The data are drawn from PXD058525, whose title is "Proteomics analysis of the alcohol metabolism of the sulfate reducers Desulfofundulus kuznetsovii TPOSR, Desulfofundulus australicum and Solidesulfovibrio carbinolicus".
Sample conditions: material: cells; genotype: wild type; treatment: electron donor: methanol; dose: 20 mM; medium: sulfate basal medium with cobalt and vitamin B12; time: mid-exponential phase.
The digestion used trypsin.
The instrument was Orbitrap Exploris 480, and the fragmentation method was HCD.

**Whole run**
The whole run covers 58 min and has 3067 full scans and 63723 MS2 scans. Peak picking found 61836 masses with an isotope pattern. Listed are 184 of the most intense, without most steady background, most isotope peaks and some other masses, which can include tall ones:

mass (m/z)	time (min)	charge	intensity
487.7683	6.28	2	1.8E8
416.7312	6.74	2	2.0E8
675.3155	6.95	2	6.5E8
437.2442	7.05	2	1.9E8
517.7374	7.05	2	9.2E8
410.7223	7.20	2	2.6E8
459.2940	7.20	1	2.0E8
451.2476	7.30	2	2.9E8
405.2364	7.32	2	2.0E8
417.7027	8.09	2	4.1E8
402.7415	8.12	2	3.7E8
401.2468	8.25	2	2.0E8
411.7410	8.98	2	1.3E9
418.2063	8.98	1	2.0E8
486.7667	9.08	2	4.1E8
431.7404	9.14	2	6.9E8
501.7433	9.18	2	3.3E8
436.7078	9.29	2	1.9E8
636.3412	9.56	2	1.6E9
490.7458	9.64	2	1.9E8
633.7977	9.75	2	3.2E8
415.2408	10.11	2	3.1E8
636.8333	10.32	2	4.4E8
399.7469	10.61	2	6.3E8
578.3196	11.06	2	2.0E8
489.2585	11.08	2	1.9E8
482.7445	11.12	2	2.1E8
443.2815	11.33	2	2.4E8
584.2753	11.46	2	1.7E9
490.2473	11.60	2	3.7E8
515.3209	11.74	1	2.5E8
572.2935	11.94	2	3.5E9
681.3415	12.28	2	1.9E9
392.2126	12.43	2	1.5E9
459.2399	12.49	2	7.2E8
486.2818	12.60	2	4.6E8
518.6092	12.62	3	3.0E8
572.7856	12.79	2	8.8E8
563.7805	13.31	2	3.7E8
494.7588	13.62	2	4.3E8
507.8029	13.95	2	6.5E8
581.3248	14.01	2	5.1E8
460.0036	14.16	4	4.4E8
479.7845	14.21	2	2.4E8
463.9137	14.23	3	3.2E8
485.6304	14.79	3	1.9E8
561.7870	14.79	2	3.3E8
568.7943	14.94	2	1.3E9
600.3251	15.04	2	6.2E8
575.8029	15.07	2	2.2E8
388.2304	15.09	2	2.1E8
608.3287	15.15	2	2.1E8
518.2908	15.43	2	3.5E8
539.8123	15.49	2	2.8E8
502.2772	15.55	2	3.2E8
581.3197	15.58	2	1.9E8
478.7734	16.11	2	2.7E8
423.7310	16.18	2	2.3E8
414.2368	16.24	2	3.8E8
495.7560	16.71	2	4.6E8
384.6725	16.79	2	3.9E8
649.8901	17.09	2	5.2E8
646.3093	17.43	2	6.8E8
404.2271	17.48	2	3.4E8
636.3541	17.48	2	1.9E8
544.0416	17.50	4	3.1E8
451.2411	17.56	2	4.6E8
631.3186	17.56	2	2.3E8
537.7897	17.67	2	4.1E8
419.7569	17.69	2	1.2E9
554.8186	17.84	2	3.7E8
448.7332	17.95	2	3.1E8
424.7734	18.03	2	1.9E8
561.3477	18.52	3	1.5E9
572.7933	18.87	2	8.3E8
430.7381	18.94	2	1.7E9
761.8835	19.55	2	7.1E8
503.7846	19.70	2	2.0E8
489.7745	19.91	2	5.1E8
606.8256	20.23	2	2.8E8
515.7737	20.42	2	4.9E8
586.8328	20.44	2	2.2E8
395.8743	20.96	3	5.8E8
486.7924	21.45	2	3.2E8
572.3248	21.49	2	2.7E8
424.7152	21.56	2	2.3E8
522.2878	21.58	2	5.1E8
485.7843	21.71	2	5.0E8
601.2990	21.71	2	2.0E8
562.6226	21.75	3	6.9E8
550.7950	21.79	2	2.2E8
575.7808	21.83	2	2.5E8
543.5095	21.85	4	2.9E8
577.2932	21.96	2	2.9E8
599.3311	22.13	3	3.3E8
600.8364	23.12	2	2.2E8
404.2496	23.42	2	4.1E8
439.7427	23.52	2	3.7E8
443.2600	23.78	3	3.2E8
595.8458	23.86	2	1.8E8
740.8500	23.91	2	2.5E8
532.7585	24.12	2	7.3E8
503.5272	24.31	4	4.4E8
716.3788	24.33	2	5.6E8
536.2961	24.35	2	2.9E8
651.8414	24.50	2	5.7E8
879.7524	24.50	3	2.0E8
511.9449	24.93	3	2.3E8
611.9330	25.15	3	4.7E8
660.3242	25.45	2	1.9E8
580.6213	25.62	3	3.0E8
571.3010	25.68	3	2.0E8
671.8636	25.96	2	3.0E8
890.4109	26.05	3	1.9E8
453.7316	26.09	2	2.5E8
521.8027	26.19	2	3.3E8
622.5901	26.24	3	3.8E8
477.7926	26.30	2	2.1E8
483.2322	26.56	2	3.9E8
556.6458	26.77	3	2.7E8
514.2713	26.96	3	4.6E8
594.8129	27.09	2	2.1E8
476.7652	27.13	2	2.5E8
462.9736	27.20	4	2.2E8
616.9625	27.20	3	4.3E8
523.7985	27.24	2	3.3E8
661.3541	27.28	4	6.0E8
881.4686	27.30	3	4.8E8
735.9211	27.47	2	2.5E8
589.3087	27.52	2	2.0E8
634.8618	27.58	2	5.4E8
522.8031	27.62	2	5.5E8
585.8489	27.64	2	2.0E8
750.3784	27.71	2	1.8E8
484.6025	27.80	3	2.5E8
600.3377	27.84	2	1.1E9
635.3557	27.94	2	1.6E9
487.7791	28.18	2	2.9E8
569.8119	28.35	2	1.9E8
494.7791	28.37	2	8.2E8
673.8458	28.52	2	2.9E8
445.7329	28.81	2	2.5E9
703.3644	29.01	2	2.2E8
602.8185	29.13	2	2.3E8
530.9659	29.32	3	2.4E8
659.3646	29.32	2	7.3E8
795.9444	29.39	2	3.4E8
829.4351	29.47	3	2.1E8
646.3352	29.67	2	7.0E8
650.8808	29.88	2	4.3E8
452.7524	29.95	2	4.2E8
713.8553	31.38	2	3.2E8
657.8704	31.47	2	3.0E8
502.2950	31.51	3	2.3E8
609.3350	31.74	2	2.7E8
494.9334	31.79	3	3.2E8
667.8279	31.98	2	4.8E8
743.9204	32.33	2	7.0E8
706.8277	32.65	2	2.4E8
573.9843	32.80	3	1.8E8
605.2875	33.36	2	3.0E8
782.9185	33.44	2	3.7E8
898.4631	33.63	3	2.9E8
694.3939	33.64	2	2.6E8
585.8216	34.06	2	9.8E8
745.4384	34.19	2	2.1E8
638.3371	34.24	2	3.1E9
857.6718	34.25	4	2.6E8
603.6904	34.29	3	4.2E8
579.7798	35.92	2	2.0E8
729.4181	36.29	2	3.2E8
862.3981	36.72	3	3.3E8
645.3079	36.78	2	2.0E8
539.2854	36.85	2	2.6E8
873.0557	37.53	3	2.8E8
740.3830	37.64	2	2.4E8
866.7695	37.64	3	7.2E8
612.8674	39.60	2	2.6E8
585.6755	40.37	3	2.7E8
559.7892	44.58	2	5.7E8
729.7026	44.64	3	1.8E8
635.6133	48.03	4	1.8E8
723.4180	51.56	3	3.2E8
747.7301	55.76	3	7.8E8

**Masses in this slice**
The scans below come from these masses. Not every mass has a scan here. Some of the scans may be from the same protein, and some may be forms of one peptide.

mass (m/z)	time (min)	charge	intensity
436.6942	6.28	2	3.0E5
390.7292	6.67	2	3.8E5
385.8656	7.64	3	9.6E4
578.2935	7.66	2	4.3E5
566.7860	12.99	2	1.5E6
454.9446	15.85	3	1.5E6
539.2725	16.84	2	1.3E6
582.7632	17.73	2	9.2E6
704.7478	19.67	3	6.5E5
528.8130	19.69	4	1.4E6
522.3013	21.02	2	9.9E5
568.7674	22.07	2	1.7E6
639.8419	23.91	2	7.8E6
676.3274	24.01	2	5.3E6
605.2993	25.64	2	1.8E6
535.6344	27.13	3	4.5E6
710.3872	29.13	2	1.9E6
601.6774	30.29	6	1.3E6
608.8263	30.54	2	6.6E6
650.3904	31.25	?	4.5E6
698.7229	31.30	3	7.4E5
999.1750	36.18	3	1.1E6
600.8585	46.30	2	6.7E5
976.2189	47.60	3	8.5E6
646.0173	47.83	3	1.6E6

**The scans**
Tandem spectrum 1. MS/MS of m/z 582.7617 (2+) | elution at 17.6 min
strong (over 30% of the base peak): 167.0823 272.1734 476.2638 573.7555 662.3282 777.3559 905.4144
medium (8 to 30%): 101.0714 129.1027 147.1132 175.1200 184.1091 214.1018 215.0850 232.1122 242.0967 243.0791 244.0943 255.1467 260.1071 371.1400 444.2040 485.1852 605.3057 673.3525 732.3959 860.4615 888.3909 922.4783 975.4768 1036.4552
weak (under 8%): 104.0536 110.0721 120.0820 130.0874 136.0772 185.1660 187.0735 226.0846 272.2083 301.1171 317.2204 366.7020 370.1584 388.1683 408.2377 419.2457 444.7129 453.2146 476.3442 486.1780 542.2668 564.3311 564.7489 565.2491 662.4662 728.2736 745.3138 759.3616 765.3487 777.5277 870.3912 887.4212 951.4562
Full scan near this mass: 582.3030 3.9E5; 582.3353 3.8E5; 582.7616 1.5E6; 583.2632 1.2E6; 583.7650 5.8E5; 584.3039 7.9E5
Top hit: QMQDGEGFPR, 0.99
Assignments:
mz,ion
175.1200,y1+
272.1734,y2+
419.2457,y3+
476.2638,y4+
605.3057,y5+
662.3282,y6+
777.3559,y7+
905.4144,y8+
453.2146,y8++
1036.4552,y9+
260.1071,b2+
388.1683,b3+
255.1467,y2-NH3+
888.3909,y8-NH3+
444.2040,y8-H2O++
242.0967,b2-H2O+
243.0791,b2-NH3+
370.1584,b3-H2O+
371.1400,b3-NH3+
485.1852,b4-H2O+
728.2736,b7-H2O+
101.0714,a1+
232.1122,a2+
573.7555,prec-H2O++
187.0735,int GE
244.0943,int QD
301.1171,int QDG
104.0536,imm(M)
120.0820,imm(F)

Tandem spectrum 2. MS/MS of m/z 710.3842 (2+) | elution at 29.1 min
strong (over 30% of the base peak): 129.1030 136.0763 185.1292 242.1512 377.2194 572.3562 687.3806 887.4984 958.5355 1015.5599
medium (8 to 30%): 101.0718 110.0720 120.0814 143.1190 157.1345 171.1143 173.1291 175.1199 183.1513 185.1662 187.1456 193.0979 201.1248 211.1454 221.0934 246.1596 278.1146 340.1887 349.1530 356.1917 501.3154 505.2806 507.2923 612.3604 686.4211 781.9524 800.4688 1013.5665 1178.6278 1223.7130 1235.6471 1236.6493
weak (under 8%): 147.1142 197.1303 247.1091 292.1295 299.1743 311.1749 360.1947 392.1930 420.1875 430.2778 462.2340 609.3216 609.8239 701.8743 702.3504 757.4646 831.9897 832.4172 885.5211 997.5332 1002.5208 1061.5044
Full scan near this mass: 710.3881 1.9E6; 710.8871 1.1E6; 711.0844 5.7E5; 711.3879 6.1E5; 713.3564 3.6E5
Top hit: LAGYGASLDAAALAR, 0.99
Assignments:
mz,ion
175.1199,y1+
246.1596,y2+
430.2778,y4+
501.3154,y5+
572.3562,y6+
687.3806,y7+
800.4688,y8+
887.4984,y9+
958.5355,y10+
1015.5599,y11+
1178.6278,y12+
1235.6471,y13+
185.1292,b2+
242.1512,b3+
462.2340,b5+
997.5332,y11-H2O+
609.3216,y13-H2O++
157.1345,a2+
701.8743,prec-NH3++
173.1291,int SL-CO
193.0979,int GY-CO
201.1248,int SL
221.0934,int GY
278.1146,int GYG
292.1295,int AGY
349.1530,int AGYG
136.0763,imm(Y)
609.8239,y13-H2O++ isotope
1236.6493,y13+ isotope

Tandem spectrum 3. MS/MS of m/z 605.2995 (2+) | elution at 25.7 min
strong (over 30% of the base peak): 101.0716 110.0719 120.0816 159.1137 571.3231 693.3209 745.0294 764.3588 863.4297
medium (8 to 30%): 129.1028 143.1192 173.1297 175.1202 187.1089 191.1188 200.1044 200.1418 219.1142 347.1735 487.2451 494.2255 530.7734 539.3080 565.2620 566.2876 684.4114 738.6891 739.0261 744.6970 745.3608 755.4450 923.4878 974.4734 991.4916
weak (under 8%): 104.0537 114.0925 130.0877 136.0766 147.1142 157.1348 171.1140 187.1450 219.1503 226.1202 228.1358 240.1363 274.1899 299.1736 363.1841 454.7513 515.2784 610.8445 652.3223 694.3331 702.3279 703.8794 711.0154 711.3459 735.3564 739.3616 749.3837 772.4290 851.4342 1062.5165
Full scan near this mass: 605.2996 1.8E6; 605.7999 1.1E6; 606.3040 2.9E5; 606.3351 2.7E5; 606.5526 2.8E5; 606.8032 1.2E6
Top hit: FAQVAQAMGMR, 0.99
Assignments:
mz,ion
175.1202,y1+
363.1841,y3+
494.2255,y4+
565.2620,y5+
693.3209,y6+
764.3588,y7+
863.4297,y8+
991.4916,y9+
1062.5165,y10+
219.1142,b2+
347.1735,b3+
191.1188,a2+
143.1192,int VA-CO
171.1140,int VA
200.1044,int AQ
200.1418,int QV-CO
228.1358,int QV
299.1736,int AQV
101.0716,imm(Q)
104.0537,imm(M)
120.0816,imm(F)

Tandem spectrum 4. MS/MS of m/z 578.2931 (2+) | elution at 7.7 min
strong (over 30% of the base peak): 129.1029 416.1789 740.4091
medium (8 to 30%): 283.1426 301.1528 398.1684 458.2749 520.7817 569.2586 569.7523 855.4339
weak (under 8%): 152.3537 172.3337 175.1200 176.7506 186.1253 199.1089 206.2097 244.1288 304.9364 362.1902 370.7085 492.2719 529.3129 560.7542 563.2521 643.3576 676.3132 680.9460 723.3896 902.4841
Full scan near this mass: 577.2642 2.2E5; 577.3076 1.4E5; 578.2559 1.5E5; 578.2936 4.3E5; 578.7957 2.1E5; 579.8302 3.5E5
Top hit: DGKDPNAPVSR, 0.99
Assignments:
mz,ion
175.1200,y1+
458.2749,y4+
529.3129,y5+
643.3576,y6+
740.4091,y7+
370.7085,y7++
855.4339,y8+
492.2719,y9++
520.7817,y10++
301.1528,b3+
416.1789,b4+
723.3896,y7-NH3+
283.1426,b3-H2O+
398.1684,b4-H2O+
186.1253,int GK
244.1288,int KD

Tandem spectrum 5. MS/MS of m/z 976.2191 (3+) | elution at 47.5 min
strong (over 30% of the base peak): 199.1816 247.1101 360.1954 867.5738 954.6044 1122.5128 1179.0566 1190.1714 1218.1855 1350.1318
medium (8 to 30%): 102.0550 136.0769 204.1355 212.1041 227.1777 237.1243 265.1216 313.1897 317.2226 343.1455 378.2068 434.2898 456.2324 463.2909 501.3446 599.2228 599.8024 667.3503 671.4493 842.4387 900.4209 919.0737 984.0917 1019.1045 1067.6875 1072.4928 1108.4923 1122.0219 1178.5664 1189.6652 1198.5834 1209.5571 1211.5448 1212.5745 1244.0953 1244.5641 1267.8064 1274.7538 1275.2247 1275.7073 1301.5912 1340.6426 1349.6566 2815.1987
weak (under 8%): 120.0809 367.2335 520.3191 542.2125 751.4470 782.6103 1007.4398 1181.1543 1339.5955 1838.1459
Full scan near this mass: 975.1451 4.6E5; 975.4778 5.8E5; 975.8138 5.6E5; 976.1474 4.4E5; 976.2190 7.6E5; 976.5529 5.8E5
Top hit: none found

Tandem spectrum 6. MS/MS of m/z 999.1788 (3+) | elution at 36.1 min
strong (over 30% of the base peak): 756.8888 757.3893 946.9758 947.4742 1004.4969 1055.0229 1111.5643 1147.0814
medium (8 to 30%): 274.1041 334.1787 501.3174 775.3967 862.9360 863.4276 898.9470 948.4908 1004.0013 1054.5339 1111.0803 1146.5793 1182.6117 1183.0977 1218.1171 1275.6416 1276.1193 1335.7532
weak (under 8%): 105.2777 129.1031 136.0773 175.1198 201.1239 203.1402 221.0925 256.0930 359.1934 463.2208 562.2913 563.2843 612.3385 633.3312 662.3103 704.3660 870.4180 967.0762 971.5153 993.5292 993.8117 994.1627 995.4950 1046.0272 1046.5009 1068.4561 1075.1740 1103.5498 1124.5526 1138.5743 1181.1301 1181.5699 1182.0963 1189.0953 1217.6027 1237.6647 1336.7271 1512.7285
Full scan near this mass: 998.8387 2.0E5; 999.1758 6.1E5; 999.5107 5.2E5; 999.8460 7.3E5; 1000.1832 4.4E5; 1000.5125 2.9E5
Top hit: YGLLDAAALTNPAPDPASMAGRPEDAALAR, 0.90
Assignments:
mz,ion
175.1198,y1+
501.3174,y5+
756.8888,y15++
862.9360,y17++
946.9758,y19++
1004.0013,y20++
1054.5339,y21++
1111.0803,y22++
1146.5793,y23++
1182.0963,y24++
1217.6027,y25++
221.0925,b2+
334.1787,b3+
562.2913,b5+
633.3312,b6+
704.3660,b7+
775.3967,b8+
995.4950,y20-NH3++
1046.0272,y21-NH3++
757.3893,b8-H2O+
971.5153,b10-H2O+
1182.6117,b12-H2O+
1181.5699,b24-H2O++
136.0773,imm(Y)
947.4742,y19++ isotope
1004.4969,y20++ isotope
1147.0814,y23++ isotope

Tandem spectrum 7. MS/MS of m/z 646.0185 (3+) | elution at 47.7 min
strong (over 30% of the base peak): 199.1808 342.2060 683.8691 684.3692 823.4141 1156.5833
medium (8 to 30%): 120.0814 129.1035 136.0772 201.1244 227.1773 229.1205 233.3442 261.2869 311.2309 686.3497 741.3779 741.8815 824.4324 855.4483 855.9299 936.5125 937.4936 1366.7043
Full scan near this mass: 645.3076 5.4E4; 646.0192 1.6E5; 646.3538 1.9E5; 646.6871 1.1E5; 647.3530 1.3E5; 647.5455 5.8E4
Top hit: LLDLDPLGYLHGSTFFK, 0.99
Assignments:
mz,ion
686.3497,y6+
823.4141,y7+
936.5125,y8+
1156.5833,y10+
1366.7043,y12+
683.8691,y12++
741.3779,y13++
855.4483,y15++
227.1773,b2+
342.2060,b3+
129.1035,y1-H2O+
199.1808,a2+
201.1244,int LD-CO
229.1205,int LD
120.0814,imm(F)
136.0772,imm(Y)
684.3692,y12++ isotope
741.8815,y13++ isotope

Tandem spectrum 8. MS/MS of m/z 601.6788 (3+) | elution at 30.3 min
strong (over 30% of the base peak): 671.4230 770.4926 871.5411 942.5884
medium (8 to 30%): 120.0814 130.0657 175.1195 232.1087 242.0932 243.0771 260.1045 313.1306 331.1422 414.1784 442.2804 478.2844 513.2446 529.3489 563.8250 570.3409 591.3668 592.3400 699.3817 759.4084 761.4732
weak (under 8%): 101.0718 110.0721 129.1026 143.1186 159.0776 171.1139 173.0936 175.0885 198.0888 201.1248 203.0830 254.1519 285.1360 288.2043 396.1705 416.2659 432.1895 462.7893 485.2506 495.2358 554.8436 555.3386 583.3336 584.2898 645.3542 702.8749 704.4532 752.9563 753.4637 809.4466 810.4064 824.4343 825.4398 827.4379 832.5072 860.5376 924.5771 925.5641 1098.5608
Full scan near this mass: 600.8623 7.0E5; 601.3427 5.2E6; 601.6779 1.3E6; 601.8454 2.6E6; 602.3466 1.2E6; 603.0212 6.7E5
Top hit: HGLGLLIGVDQEGAPVAR with an M+1 precursor, 0.90
Assignments:
mz,ion
175.1195,y1+
442.2804,y4+
570.3409,y6+
699.3817,y7+
827.4379,y8+
1098.5608,y11+
478.2844,b5+
591.3668,b6+
704.4532,b7+
761.4732,b8+
860.5376,b9+
645.3542,b13++
809.4466,y8-H2O+
810.4064,y8-NH3+
101.0718,imm(Q)
110.0721,imm(H)

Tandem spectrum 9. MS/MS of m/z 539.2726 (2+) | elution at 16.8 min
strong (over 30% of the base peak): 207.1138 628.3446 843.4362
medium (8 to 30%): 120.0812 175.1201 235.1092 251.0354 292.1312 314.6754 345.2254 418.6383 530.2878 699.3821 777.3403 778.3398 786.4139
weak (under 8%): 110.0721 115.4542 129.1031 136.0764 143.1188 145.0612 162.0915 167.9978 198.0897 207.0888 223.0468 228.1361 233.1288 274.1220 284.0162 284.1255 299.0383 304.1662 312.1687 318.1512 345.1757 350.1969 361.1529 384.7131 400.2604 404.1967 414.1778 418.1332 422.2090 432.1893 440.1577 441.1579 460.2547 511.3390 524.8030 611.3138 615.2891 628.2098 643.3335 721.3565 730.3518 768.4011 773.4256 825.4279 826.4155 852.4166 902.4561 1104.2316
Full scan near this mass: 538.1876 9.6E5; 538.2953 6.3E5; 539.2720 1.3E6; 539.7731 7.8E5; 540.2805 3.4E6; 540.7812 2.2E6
Top hit: SFGSAPADVAR, 0.99
Assignments:
mz,ion
175.1201,y1+
345.2254,y3+
460.2547,y4+
628.3446,y6+
314.6754,y6++
699.3821,y7+
350.1969,y7++
786.4139,y8+
843.4362,y9+
235.1092,b2+
292.1312,b3+
611.3138,y6-NH3+
768.4011,y8-H2O+
825.4279,y9-H2O+
826.4155,y9-NH3+
274.1220,b3-H2O+
361.1529,b4-H2O+
432.1893,b5-H2O+
207.1138,a2+
145.0612,int GS
284.1255,int PAD
120.0812,imm(F)

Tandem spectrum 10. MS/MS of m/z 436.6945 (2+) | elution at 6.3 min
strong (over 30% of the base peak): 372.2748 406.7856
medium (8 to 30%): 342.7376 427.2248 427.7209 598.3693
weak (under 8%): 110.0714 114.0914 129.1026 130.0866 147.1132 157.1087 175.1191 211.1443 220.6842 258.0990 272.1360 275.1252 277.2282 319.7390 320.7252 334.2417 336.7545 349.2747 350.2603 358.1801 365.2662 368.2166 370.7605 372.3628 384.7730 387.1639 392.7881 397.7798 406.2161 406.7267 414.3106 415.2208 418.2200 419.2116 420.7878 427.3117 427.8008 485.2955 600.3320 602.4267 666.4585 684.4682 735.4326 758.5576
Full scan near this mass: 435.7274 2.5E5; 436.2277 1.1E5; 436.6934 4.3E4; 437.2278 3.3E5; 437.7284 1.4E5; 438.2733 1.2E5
Top hit: no confident match

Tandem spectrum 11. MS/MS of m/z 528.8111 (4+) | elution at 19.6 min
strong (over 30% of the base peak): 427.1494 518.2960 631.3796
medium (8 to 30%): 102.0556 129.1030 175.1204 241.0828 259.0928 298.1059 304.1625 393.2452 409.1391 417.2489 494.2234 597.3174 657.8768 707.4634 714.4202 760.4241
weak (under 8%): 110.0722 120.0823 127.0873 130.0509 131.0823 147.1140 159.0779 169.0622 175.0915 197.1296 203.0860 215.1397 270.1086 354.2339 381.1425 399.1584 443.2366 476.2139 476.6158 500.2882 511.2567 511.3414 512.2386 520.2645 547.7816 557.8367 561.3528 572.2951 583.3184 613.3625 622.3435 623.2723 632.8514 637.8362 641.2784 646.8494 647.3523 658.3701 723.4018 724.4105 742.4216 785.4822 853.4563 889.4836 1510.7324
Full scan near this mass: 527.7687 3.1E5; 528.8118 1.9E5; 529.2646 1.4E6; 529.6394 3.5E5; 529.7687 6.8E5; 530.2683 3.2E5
Top hit: HLEELKGTGEVVLPVVHKK, 0.90
Assignments:
mz,ion
147.1140,y1+
511.3414,y4+
707.4634,y6+
354.2339,y6++
547.7816,b10++
597.3174,b11++
646.8494,b12++
129.1030,y1-H2O+
102.0556,imm(E)
110.0722,imm(H)

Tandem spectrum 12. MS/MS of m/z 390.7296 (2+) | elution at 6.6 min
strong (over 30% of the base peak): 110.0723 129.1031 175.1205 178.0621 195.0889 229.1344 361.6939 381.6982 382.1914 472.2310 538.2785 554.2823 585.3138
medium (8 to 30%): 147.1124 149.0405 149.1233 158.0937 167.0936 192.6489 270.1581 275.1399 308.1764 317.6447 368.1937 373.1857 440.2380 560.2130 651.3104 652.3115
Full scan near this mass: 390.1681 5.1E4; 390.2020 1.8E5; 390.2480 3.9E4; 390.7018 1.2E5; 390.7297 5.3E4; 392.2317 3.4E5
Top hit: unassigned

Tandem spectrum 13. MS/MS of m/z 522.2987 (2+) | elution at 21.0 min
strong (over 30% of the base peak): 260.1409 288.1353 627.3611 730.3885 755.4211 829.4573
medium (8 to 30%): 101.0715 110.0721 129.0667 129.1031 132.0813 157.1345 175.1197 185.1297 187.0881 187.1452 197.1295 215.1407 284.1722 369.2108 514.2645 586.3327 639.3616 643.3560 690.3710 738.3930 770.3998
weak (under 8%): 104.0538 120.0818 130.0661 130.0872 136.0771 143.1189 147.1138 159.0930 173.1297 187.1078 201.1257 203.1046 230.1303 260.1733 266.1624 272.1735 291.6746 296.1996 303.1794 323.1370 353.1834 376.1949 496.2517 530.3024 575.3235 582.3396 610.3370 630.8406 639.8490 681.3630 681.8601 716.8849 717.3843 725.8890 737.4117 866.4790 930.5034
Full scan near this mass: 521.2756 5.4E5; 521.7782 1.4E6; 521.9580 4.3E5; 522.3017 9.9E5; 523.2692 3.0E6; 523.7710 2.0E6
Top hit: LTVSGPLGGSR, 0.99
Assignments:
mz,ion
175.1197,y1+
376.1949,y4+
586.3327,y6+
643.3560,y7+
730.3885,y8+
829.4573,y9+
930.5034,y10+
215.1407,b2+
197.1295,b2-H2O+
296.1996,b3-H2O+
187.1452,a2+

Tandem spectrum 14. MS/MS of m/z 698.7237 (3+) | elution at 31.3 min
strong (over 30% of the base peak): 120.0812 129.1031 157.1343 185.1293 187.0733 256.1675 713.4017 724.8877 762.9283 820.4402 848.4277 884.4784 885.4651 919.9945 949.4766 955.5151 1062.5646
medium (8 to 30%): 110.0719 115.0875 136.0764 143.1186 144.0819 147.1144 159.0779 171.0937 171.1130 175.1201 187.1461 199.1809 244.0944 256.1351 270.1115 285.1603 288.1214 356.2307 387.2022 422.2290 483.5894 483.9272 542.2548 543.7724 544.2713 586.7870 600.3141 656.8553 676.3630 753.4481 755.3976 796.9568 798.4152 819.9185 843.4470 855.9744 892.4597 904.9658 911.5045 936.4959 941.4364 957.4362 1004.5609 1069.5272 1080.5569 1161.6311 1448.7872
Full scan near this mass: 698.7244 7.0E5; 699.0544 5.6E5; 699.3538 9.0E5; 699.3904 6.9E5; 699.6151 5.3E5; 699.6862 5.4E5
Top hit: ALAAGADVLLIGADAGRSPAER, 0.99
Assignments:
mz,ion
175.1201,y1+
843.4470,y8+
422.2290,y8++
543.7724,y11++
600.3141,y12++
656.8553,y13++
713.4017,y14++
762.9283,y15++
820.4402,y16++
855.9744,y17++
884.4784,y18++
919.9945,y19++
955.5151,y20++
185.1293,b2+
256.1675,b3+
542.2548,y5-NH3+
157.1343,a2+
143.1186,int IG-CO
171.1130,int IG
244.0944,int GAD
544.2713,y11++ isotope
Further peaks fit a co-eluting peptide: GETLGEGGYAVLGFTEKPDR/3 at m/z 699.35, with b2+ 187.0733, b3+ 288.1214, y3+ 387.2022, y7+ 892.4597, y8+ 949.4766, y9+ 1062.5646, y10+ 1161.6311

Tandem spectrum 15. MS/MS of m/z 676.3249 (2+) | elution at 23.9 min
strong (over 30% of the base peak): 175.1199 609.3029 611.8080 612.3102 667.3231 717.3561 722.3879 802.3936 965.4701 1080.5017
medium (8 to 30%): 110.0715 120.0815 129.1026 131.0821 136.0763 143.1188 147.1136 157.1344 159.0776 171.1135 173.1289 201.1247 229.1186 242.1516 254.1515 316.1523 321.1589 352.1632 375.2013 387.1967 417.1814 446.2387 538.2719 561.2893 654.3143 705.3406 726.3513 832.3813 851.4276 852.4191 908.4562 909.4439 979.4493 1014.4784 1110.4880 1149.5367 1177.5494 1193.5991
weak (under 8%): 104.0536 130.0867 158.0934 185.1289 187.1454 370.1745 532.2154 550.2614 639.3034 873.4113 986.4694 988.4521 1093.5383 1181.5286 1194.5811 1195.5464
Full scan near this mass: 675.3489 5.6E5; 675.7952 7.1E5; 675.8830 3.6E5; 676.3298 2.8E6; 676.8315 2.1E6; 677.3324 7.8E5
Top hit: ASLDGGELYAAER, 0.90
Assignments:
mz,ion
175.1199,y1+
375.2013,y3+
446.2387,y4+
609.3029,y5+
722.3879,y6+
851.4276,y7+
908.4562,y8+
965.4701,y9+
1080.5017,y10+
159.0776,b2+
1177.5494,b12+
158.0934,y1-NH3+
254.1515,b3-H2O+
131.0821,a2+
667.3231,prec-H2O++
173.1289,int SL-CO
201.1247,int SL
229.1186,int LD
316.1523,int SLD
136.0763,imm(Y)

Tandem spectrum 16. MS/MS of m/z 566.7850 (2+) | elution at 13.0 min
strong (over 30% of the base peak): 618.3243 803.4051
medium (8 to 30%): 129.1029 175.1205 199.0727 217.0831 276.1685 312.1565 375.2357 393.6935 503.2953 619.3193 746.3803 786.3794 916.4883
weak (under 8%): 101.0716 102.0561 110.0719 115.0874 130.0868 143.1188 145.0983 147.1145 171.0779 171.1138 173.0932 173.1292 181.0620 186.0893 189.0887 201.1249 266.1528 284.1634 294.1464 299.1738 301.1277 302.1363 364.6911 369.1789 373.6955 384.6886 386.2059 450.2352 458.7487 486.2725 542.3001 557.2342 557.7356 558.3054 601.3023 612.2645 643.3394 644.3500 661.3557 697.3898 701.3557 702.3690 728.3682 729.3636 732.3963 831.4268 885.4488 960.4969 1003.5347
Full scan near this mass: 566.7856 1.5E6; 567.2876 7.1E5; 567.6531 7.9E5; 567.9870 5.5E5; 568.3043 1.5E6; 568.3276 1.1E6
Top hit: ESLGQDQVTR, 0.99
Assignments:
mz,ion
175.1205,y1+
276.1685,y2+
375.2357,y3+
503.2953,y4+
618.3243,y5+
746.3803,y6+
373.6955,y6++
803.4051,y7+
916.4883,y8+
458.7487,y8++
217.0831,b2+
486.2725,y4-NH3+
601.3023,y5-NH3+
728.3682,y6-H2O+
729.3636,y6-NH3+
364.6911,y6-H2O++
786.3794,y7-NH3+
393.6935,y7-NH3++
450.2352,y8-NH3++
199.0727,b2-H2O+
312.1565,b3-H2O+
369.1789,b4-H2O+
612.2645,b6-H2O+
102.0561,a1+
189.0887,a2+
143.1188,int LG-CO
171.1138,int LG
173.1292,int SL-CO
186.0893,int GQ
201.1249,int SL
299.1738,int LGQ
386.2059,int SLGQ
101.0716,imm(Q)

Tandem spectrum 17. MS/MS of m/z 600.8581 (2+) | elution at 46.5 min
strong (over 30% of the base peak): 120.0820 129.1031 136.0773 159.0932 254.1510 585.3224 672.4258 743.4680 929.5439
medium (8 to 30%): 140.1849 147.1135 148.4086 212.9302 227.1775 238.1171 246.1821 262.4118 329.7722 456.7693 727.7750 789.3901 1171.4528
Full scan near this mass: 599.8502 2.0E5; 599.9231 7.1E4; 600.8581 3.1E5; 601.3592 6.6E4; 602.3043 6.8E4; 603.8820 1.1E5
Top hit: ASIWAALELVK, 0.99
Assignments:
mz,ion
147.1135,y1+
246.1821,y2+
672.4258,y6+
743.4680,y7+
929.5439,y8+
129.1031,y1-H2O+
456.7693,y8-NH3++
254.1510,b3-H2O+
159.0932,imm(W)

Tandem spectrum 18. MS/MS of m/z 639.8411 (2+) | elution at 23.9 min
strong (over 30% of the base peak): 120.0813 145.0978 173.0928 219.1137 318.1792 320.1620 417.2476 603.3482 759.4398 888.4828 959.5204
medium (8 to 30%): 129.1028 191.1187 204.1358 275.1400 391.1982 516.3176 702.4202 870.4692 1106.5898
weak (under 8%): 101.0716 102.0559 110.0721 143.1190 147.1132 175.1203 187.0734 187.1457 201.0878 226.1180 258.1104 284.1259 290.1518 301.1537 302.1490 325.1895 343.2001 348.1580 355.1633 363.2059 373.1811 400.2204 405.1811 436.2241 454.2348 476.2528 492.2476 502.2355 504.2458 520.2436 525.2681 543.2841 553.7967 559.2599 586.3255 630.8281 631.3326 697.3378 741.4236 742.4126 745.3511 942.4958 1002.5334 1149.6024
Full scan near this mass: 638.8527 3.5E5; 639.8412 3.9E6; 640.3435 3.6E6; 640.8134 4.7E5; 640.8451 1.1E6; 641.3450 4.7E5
Top hit: TAFAEGVSVVNGK, 0.99
Assignments:
mz,ion
147.1132,y1+
204.1358,y2+
318.1792,y3+
417.2476,y4+
516.3176,y5+
603.3482,y6+
702.4202,y7+
759.4398,y8+
888.4828,y9+
959.5204,y10+
1106.5898,y11+
553.7967,y11++
173.0928,b2+
320.1620,b3+
391.1982,b4+
520.2436,b5+
129.1028,y1-H2O+
301.1537,y3-NH3+
400.2204,y4-NH3+
586.3255,y6-NH3+
343.2001,y7-NH3++
741.4236,y8-H2O+
742.4126,y8-NH3+
870.4692,y9-H2O+
942.4958,y10-NH3+
302.1490,b3-H2O+
502.2355,b5-H2O+
559.2599,b6-H2O+
745.3511,b8-H2O+
145.0978,a2+
363.2059,a4+
492.2476,a5+
631.3326,prec-NH3++
187.0734,int EG
191.1187,int AF-CO
201.0878,int AE
219.1137,int AF
258.1104,int AEG
290.1518,int AFA
348.1580,int FAE
405.1811,int FAEG
102.0559,imm(E)
120.0813,imm(F)

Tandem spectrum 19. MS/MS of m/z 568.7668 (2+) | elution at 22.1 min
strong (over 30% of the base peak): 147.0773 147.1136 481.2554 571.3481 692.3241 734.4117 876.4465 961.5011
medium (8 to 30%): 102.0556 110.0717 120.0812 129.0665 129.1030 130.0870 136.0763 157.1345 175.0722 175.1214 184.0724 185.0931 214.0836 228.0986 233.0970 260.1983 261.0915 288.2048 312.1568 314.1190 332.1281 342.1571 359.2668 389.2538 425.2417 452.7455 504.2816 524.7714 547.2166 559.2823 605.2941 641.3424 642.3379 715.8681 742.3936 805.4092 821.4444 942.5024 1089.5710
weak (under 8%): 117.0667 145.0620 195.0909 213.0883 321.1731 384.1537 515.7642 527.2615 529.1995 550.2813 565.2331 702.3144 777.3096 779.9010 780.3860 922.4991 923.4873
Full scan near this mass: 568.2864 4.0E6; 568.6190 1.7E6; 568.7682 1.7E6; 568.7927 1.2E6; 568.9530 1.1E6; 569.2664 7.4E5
Top hit: not identified

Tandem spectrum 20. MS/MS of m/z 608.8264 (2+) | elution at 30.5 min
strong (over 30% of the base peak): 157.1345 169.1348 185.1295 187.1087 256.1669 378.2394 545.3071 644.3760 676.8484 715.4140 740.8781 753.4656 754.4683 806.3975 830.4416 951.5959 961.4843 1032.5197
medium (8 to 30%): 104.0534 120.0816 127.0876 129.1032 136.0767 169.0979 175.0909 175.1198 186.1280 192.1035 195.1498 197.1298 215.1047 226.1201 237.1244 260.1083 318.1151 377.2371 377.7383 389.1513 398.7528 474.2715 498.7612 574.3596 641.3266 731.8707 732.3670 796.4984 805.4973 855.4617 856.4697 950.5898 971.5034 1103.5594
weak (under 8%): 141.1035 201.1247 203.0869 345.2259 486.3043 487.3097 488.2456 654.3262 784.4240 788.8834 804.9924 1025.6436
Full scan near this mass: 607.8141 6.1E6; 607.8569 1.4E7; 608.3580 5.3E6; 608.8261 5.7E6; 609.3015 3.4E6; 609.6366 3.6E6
Top hit: LAAMDAVAEAVR, 0.99
Assignments:
mz,ion
175.1198,y1+
345.2259,y3+
474.2715,y4+
545.3071,y5+
644.3760,y6+
715.4140,y7+
830.4416,y8+
961.4843,y9+
1032.5197,y10+
1103.5594,y11+
185.1295,b2+
256.1669,b3+
654.3262,b7-H2O+
157.1345,a2+
318.1151,int AMD
389.1513,int AAMD
104.0534,imm(M)

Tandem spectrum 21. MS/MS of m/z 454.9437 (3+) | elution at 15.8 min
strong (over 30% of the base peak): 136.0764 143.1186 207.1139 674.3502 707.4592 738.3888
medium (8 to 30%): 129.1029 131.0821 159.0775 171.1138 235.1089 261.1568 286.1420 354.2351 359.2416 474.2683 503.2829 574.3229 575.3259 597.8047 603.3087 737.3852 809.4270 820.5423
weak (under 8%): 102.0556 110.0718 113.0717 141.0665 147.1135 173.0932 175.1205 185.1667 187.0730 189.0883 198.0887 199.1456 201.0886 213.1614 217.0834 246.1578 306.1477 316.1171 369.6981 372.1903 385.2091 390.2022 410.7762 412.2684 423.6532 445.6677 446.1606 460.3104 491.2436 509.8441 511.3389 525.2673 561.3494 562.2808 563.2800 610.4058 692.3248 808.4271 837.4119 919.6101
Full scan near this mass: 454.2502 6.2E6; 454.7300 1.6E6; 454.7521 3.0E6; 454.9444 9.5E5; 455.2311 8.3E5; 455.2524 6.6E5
Compared with scan 11, this peptide measures about 749.41 Da lighter. Shared peaks include that scan's y1+, y4+, y6+ and y6++.
Top hit: GTGEVVLPVVHKK, 0.99
Assignments:
mz,ion
147.1135,y1+
412.2684,y3+
511.3389,y4+
610.4058,y5+
707.4592,y6+
354.2351,y6++
820.5423,y7+
410.7762,y7++
919.6101,y8+
460.3104,y8++
509.8441,y9++
159.0775,b2+
129.1029,y1-H2O+
141.0665,b2-H2O+
198.0887,b3-H2O+
525.2673,b6-H2O+
131.0821,a2+
102.0556,imm(E)
110.0718,imm(H)
Further peaks fit a co-eluting peptide: AYAEDLAR/2 at m/z 454.73, with y1+ 175.1205, b2+ 235.1089, y2+ 246.1578, b3+ 306.1477, y3+ 359.2416, y4+ 474.2683, y5+ 603.3087, y6+ 674.3502, y7+ 837.4119

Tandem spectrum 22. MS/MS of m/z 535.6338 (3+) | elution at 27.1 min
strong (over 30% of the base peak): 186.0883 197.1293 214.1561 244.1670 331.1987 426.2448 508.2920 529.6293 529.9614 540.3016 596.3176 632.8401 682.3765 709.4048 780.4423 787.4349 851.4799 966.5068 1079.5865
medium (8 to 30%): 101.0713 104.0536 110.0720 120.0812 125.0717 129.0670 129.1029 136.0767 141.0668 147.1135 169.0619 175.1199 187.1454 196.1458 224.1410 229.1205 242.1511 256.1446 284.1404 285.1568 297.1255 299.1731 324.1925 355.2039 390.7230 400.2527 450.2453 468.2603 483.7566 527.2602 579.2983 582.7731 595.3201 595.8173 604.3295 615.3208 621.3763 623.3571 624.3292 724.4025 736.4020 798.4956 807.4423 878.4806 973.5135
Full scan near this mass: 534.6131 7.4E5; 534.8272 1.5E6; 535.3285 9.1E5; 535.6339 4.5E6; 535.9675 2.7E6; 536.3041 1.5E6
Top hit: QLVGQLDAALQHSPK, 0.99
Assignments:
mz,ion
147.1135,y1+
244.1670,y2+
331.1987,y3+
468.2603,y4+
596.3176,y5+
709.4048,y6+
355.2039,y6++
780.4423,y7+
390.7230,y7++
851.4799,y8+
426.2448,y8++
966.5068,y9+
483.7566,y9++
1079.5865,y10+
540.3016,y10++
604.3295,y11++
632.8401,y12++
682.3765,y13++
242.1511,b2+
129.1029,y1-H2O+
450.2453,y4-H2O+
579.2983,y5-NH3+
595.3201,y11-H2O++
595.8173,y11-NH3++
624.3292,y12-NH3++
224.1410,b2-H2O+
324.1925,b3-NH3+
508.2920,b5-H2O+
621.3763,b6-H2O+
736.4020,b7-H2O+
807.4423,b8-H2O+
878.4806,b9-H2O+
101.0713,a1+
214.1561,a2+
529.6293,prec-H2O+++
529.9614,prec-NH3+++
186.0883,int GQ
229.1205,int LD
285.1568,int VGQ
299.1731,int GQL
110.0720,imm(H)

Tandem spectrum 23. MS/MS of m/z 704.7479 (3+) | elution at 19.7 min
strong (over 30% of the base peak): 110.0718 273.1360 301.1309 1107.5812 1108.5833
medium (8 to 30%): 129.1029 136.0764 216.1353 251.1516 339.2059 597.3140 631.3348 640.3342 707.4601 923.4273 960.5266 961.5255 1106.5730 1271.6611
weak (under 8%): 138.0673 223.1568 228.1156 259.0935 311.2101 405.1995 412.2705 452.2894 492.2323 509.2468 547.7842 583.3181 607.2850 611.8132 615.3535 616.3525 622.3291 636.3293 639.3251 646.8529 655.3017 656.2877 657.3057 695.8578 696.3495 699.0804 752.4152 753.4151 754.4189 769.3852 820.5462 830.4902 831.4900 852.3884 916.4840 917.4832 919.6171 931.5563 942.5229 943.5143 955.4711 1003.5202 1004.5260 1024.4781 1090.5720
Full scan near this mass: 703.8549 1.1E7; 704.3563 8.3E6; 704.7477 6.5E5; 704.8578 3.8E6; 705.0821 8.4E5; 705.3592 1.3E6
The same neutral mass as scan 11, at another charge and at about the same time. The peaks in common include scan 11's b10++, b11++, b12++ and y6+.
Top hit: HLEELKGTGEVVLPVVHKK, 0.90
Assignments:
mz,ion
412.2705,y3+
707.4601,y6+
820.5462,y7+
919.6171,y8+
931.5563,y17++
251.1516,b2+
509.2468,b4+
622.3291,b5+
547.7842,b10++
597.3140,b11++
646.8529,b12++
129.1029,y1-H2O+
223.1568,a2+
699.0804,prec-NH3+++
110.0718,imm(H)
Further peaks fit a co-eluting peptide: HYPGAIIYSKEE/2 at m/z 703.86, with b2+ 301.1309, y3+ 405.1995, y4+ 492.2323, y5+ 655.3017, b7+ 752.4152

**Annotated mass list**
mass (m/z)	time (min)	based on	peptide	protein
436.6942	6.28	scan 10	unknown	-
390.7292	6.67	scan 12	unknown	-
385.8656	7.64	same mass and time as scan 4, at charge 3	DGKDPNAPVSR	Pilus assembly protein PilM (A0A4P6HS51)
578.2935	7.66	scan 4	DGKDPNAPVSR	Pilus assembly protein PilM (A0A4P6HS51)
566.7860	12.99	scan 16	ESLGQDQVTR	Pilus assembly protein PilM (A0A4P6HS51)
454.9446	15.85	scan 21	GTGEVVLPVVHKK	CobQ/CobB/MinD/ParA nucleotide binding domain-containing protein (A0A4P6HQS3)
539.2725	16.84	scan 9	SFGSAPADVAR	Beta-N-acetylhexosaminidase (A0A4P6HP63)
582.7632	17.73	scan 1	QMQDGEGFPR	CobQ/CobB/MinD/ParA nucleotide binding domain-containing protein (A0A4P6HQS3)
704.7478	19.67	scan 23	HLEELKGTGEVVLPVVHKK	CobQ/CobB/MinD/ParA nucleotide binding domain-containing protein (A0A4P6HQS3)
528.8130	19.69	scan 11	HLEELKGTGEVVLPVVHKK	CobQ/CobB/MinD/ParA nucleotide binding domain-containing protein (A0A4P6HQS3)
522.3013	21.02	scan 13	LTVSGPLGGSR	Pilus assembly protein PilM (A0A4P6HS51)
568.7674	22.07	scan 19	unknown	-
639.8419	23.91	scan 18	TAFAEGVSVVNGK	CobQ/CobB/MinD/ParA nucleotide binding domain-containing protein (A0A4P6HQS3)
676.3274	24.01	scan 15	ASLDGGELYAAER	CobQ/CobB/MinD/ParA nucleotide binding domain-containing protein (A0A4P6HQS3)
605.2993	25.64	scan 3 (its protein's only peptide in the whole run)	FAQVAQAMGMR	TetR family transcriptional regulator (A0A4P6HNU6) (rests on one peptide)
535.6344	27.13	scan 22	QLVGQLDAALQHSPK	Uncharacterized protein (A0A4P6I5I3)
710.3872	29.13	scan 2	LAGYGASLDAAALAR	Pilus assembly protein PilM (A0A4P6HS51)
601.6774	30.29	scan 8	HGLGLLIGVDQEGAPVAR with an M+1 precursor	Beta-N-acetylhexosaminidase (A0A4P6HP63)
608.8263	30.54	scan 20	LAAMDAVAEAVR	Beta-N-acetylhexosaminidase (A0A4P6HP63)
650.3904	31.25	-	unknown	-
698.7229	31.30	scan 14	ALAAGADVLLIGADAGRSPAER	Beta-N-acetylhexosaminidase (A0A4P6HP63)
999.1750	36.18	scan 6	YGLLDAAALTNPAPDPASMAGRPEDAALAR	Beta-N-acetylhexosaminidase (A0A4P6HP63)
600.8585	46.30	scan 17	ASIWAALELVK	CobQ/CobB/MinD/ParA nucleotide binding domain-containing protein (A0A4P6HQS3)
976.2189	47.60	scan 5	unknown	-
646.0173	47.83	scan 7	LLDLDPLGYLHGSTFFK	CobQ/CobB/MinD/ParA nucleotide binding domain-containing protein (A0A4P6HQS3)

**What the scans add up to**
- Scans 1, 7, 11, 15, 17, 18, 21 and 23: 7 peptides of CobQ/CobB/MinD/ParA nucleotide binding domain-containing protein (C3Y92_20610, A0A4P6HQS3, Solidesulfovibrio carbinolicus). These scans cover residues 46-62, 109-121, 148-157, 174-192, 197-209 and 220-230 of its 233 residues.
- Scans 2, 4, 13 and 16: 4 peptides of Pilus assembly protein PilM (C3Y92_17070, A0A4P6HS51, Solidesulfovibrio carbinolicus). These scans cover residues 399-419, 532-546 and 611-621 of its 685 residues.
- Scans 6, 8, 9, 14 and 20: 5 peptides of Beta-N-acetylhexosaminidase (C3Y92_11825, A0A4P6HP63, Solidesulfovibrio carbinolicus). These scans cover residues 103-120, 182-192, 318-351 and 374-403 of its 567 residues.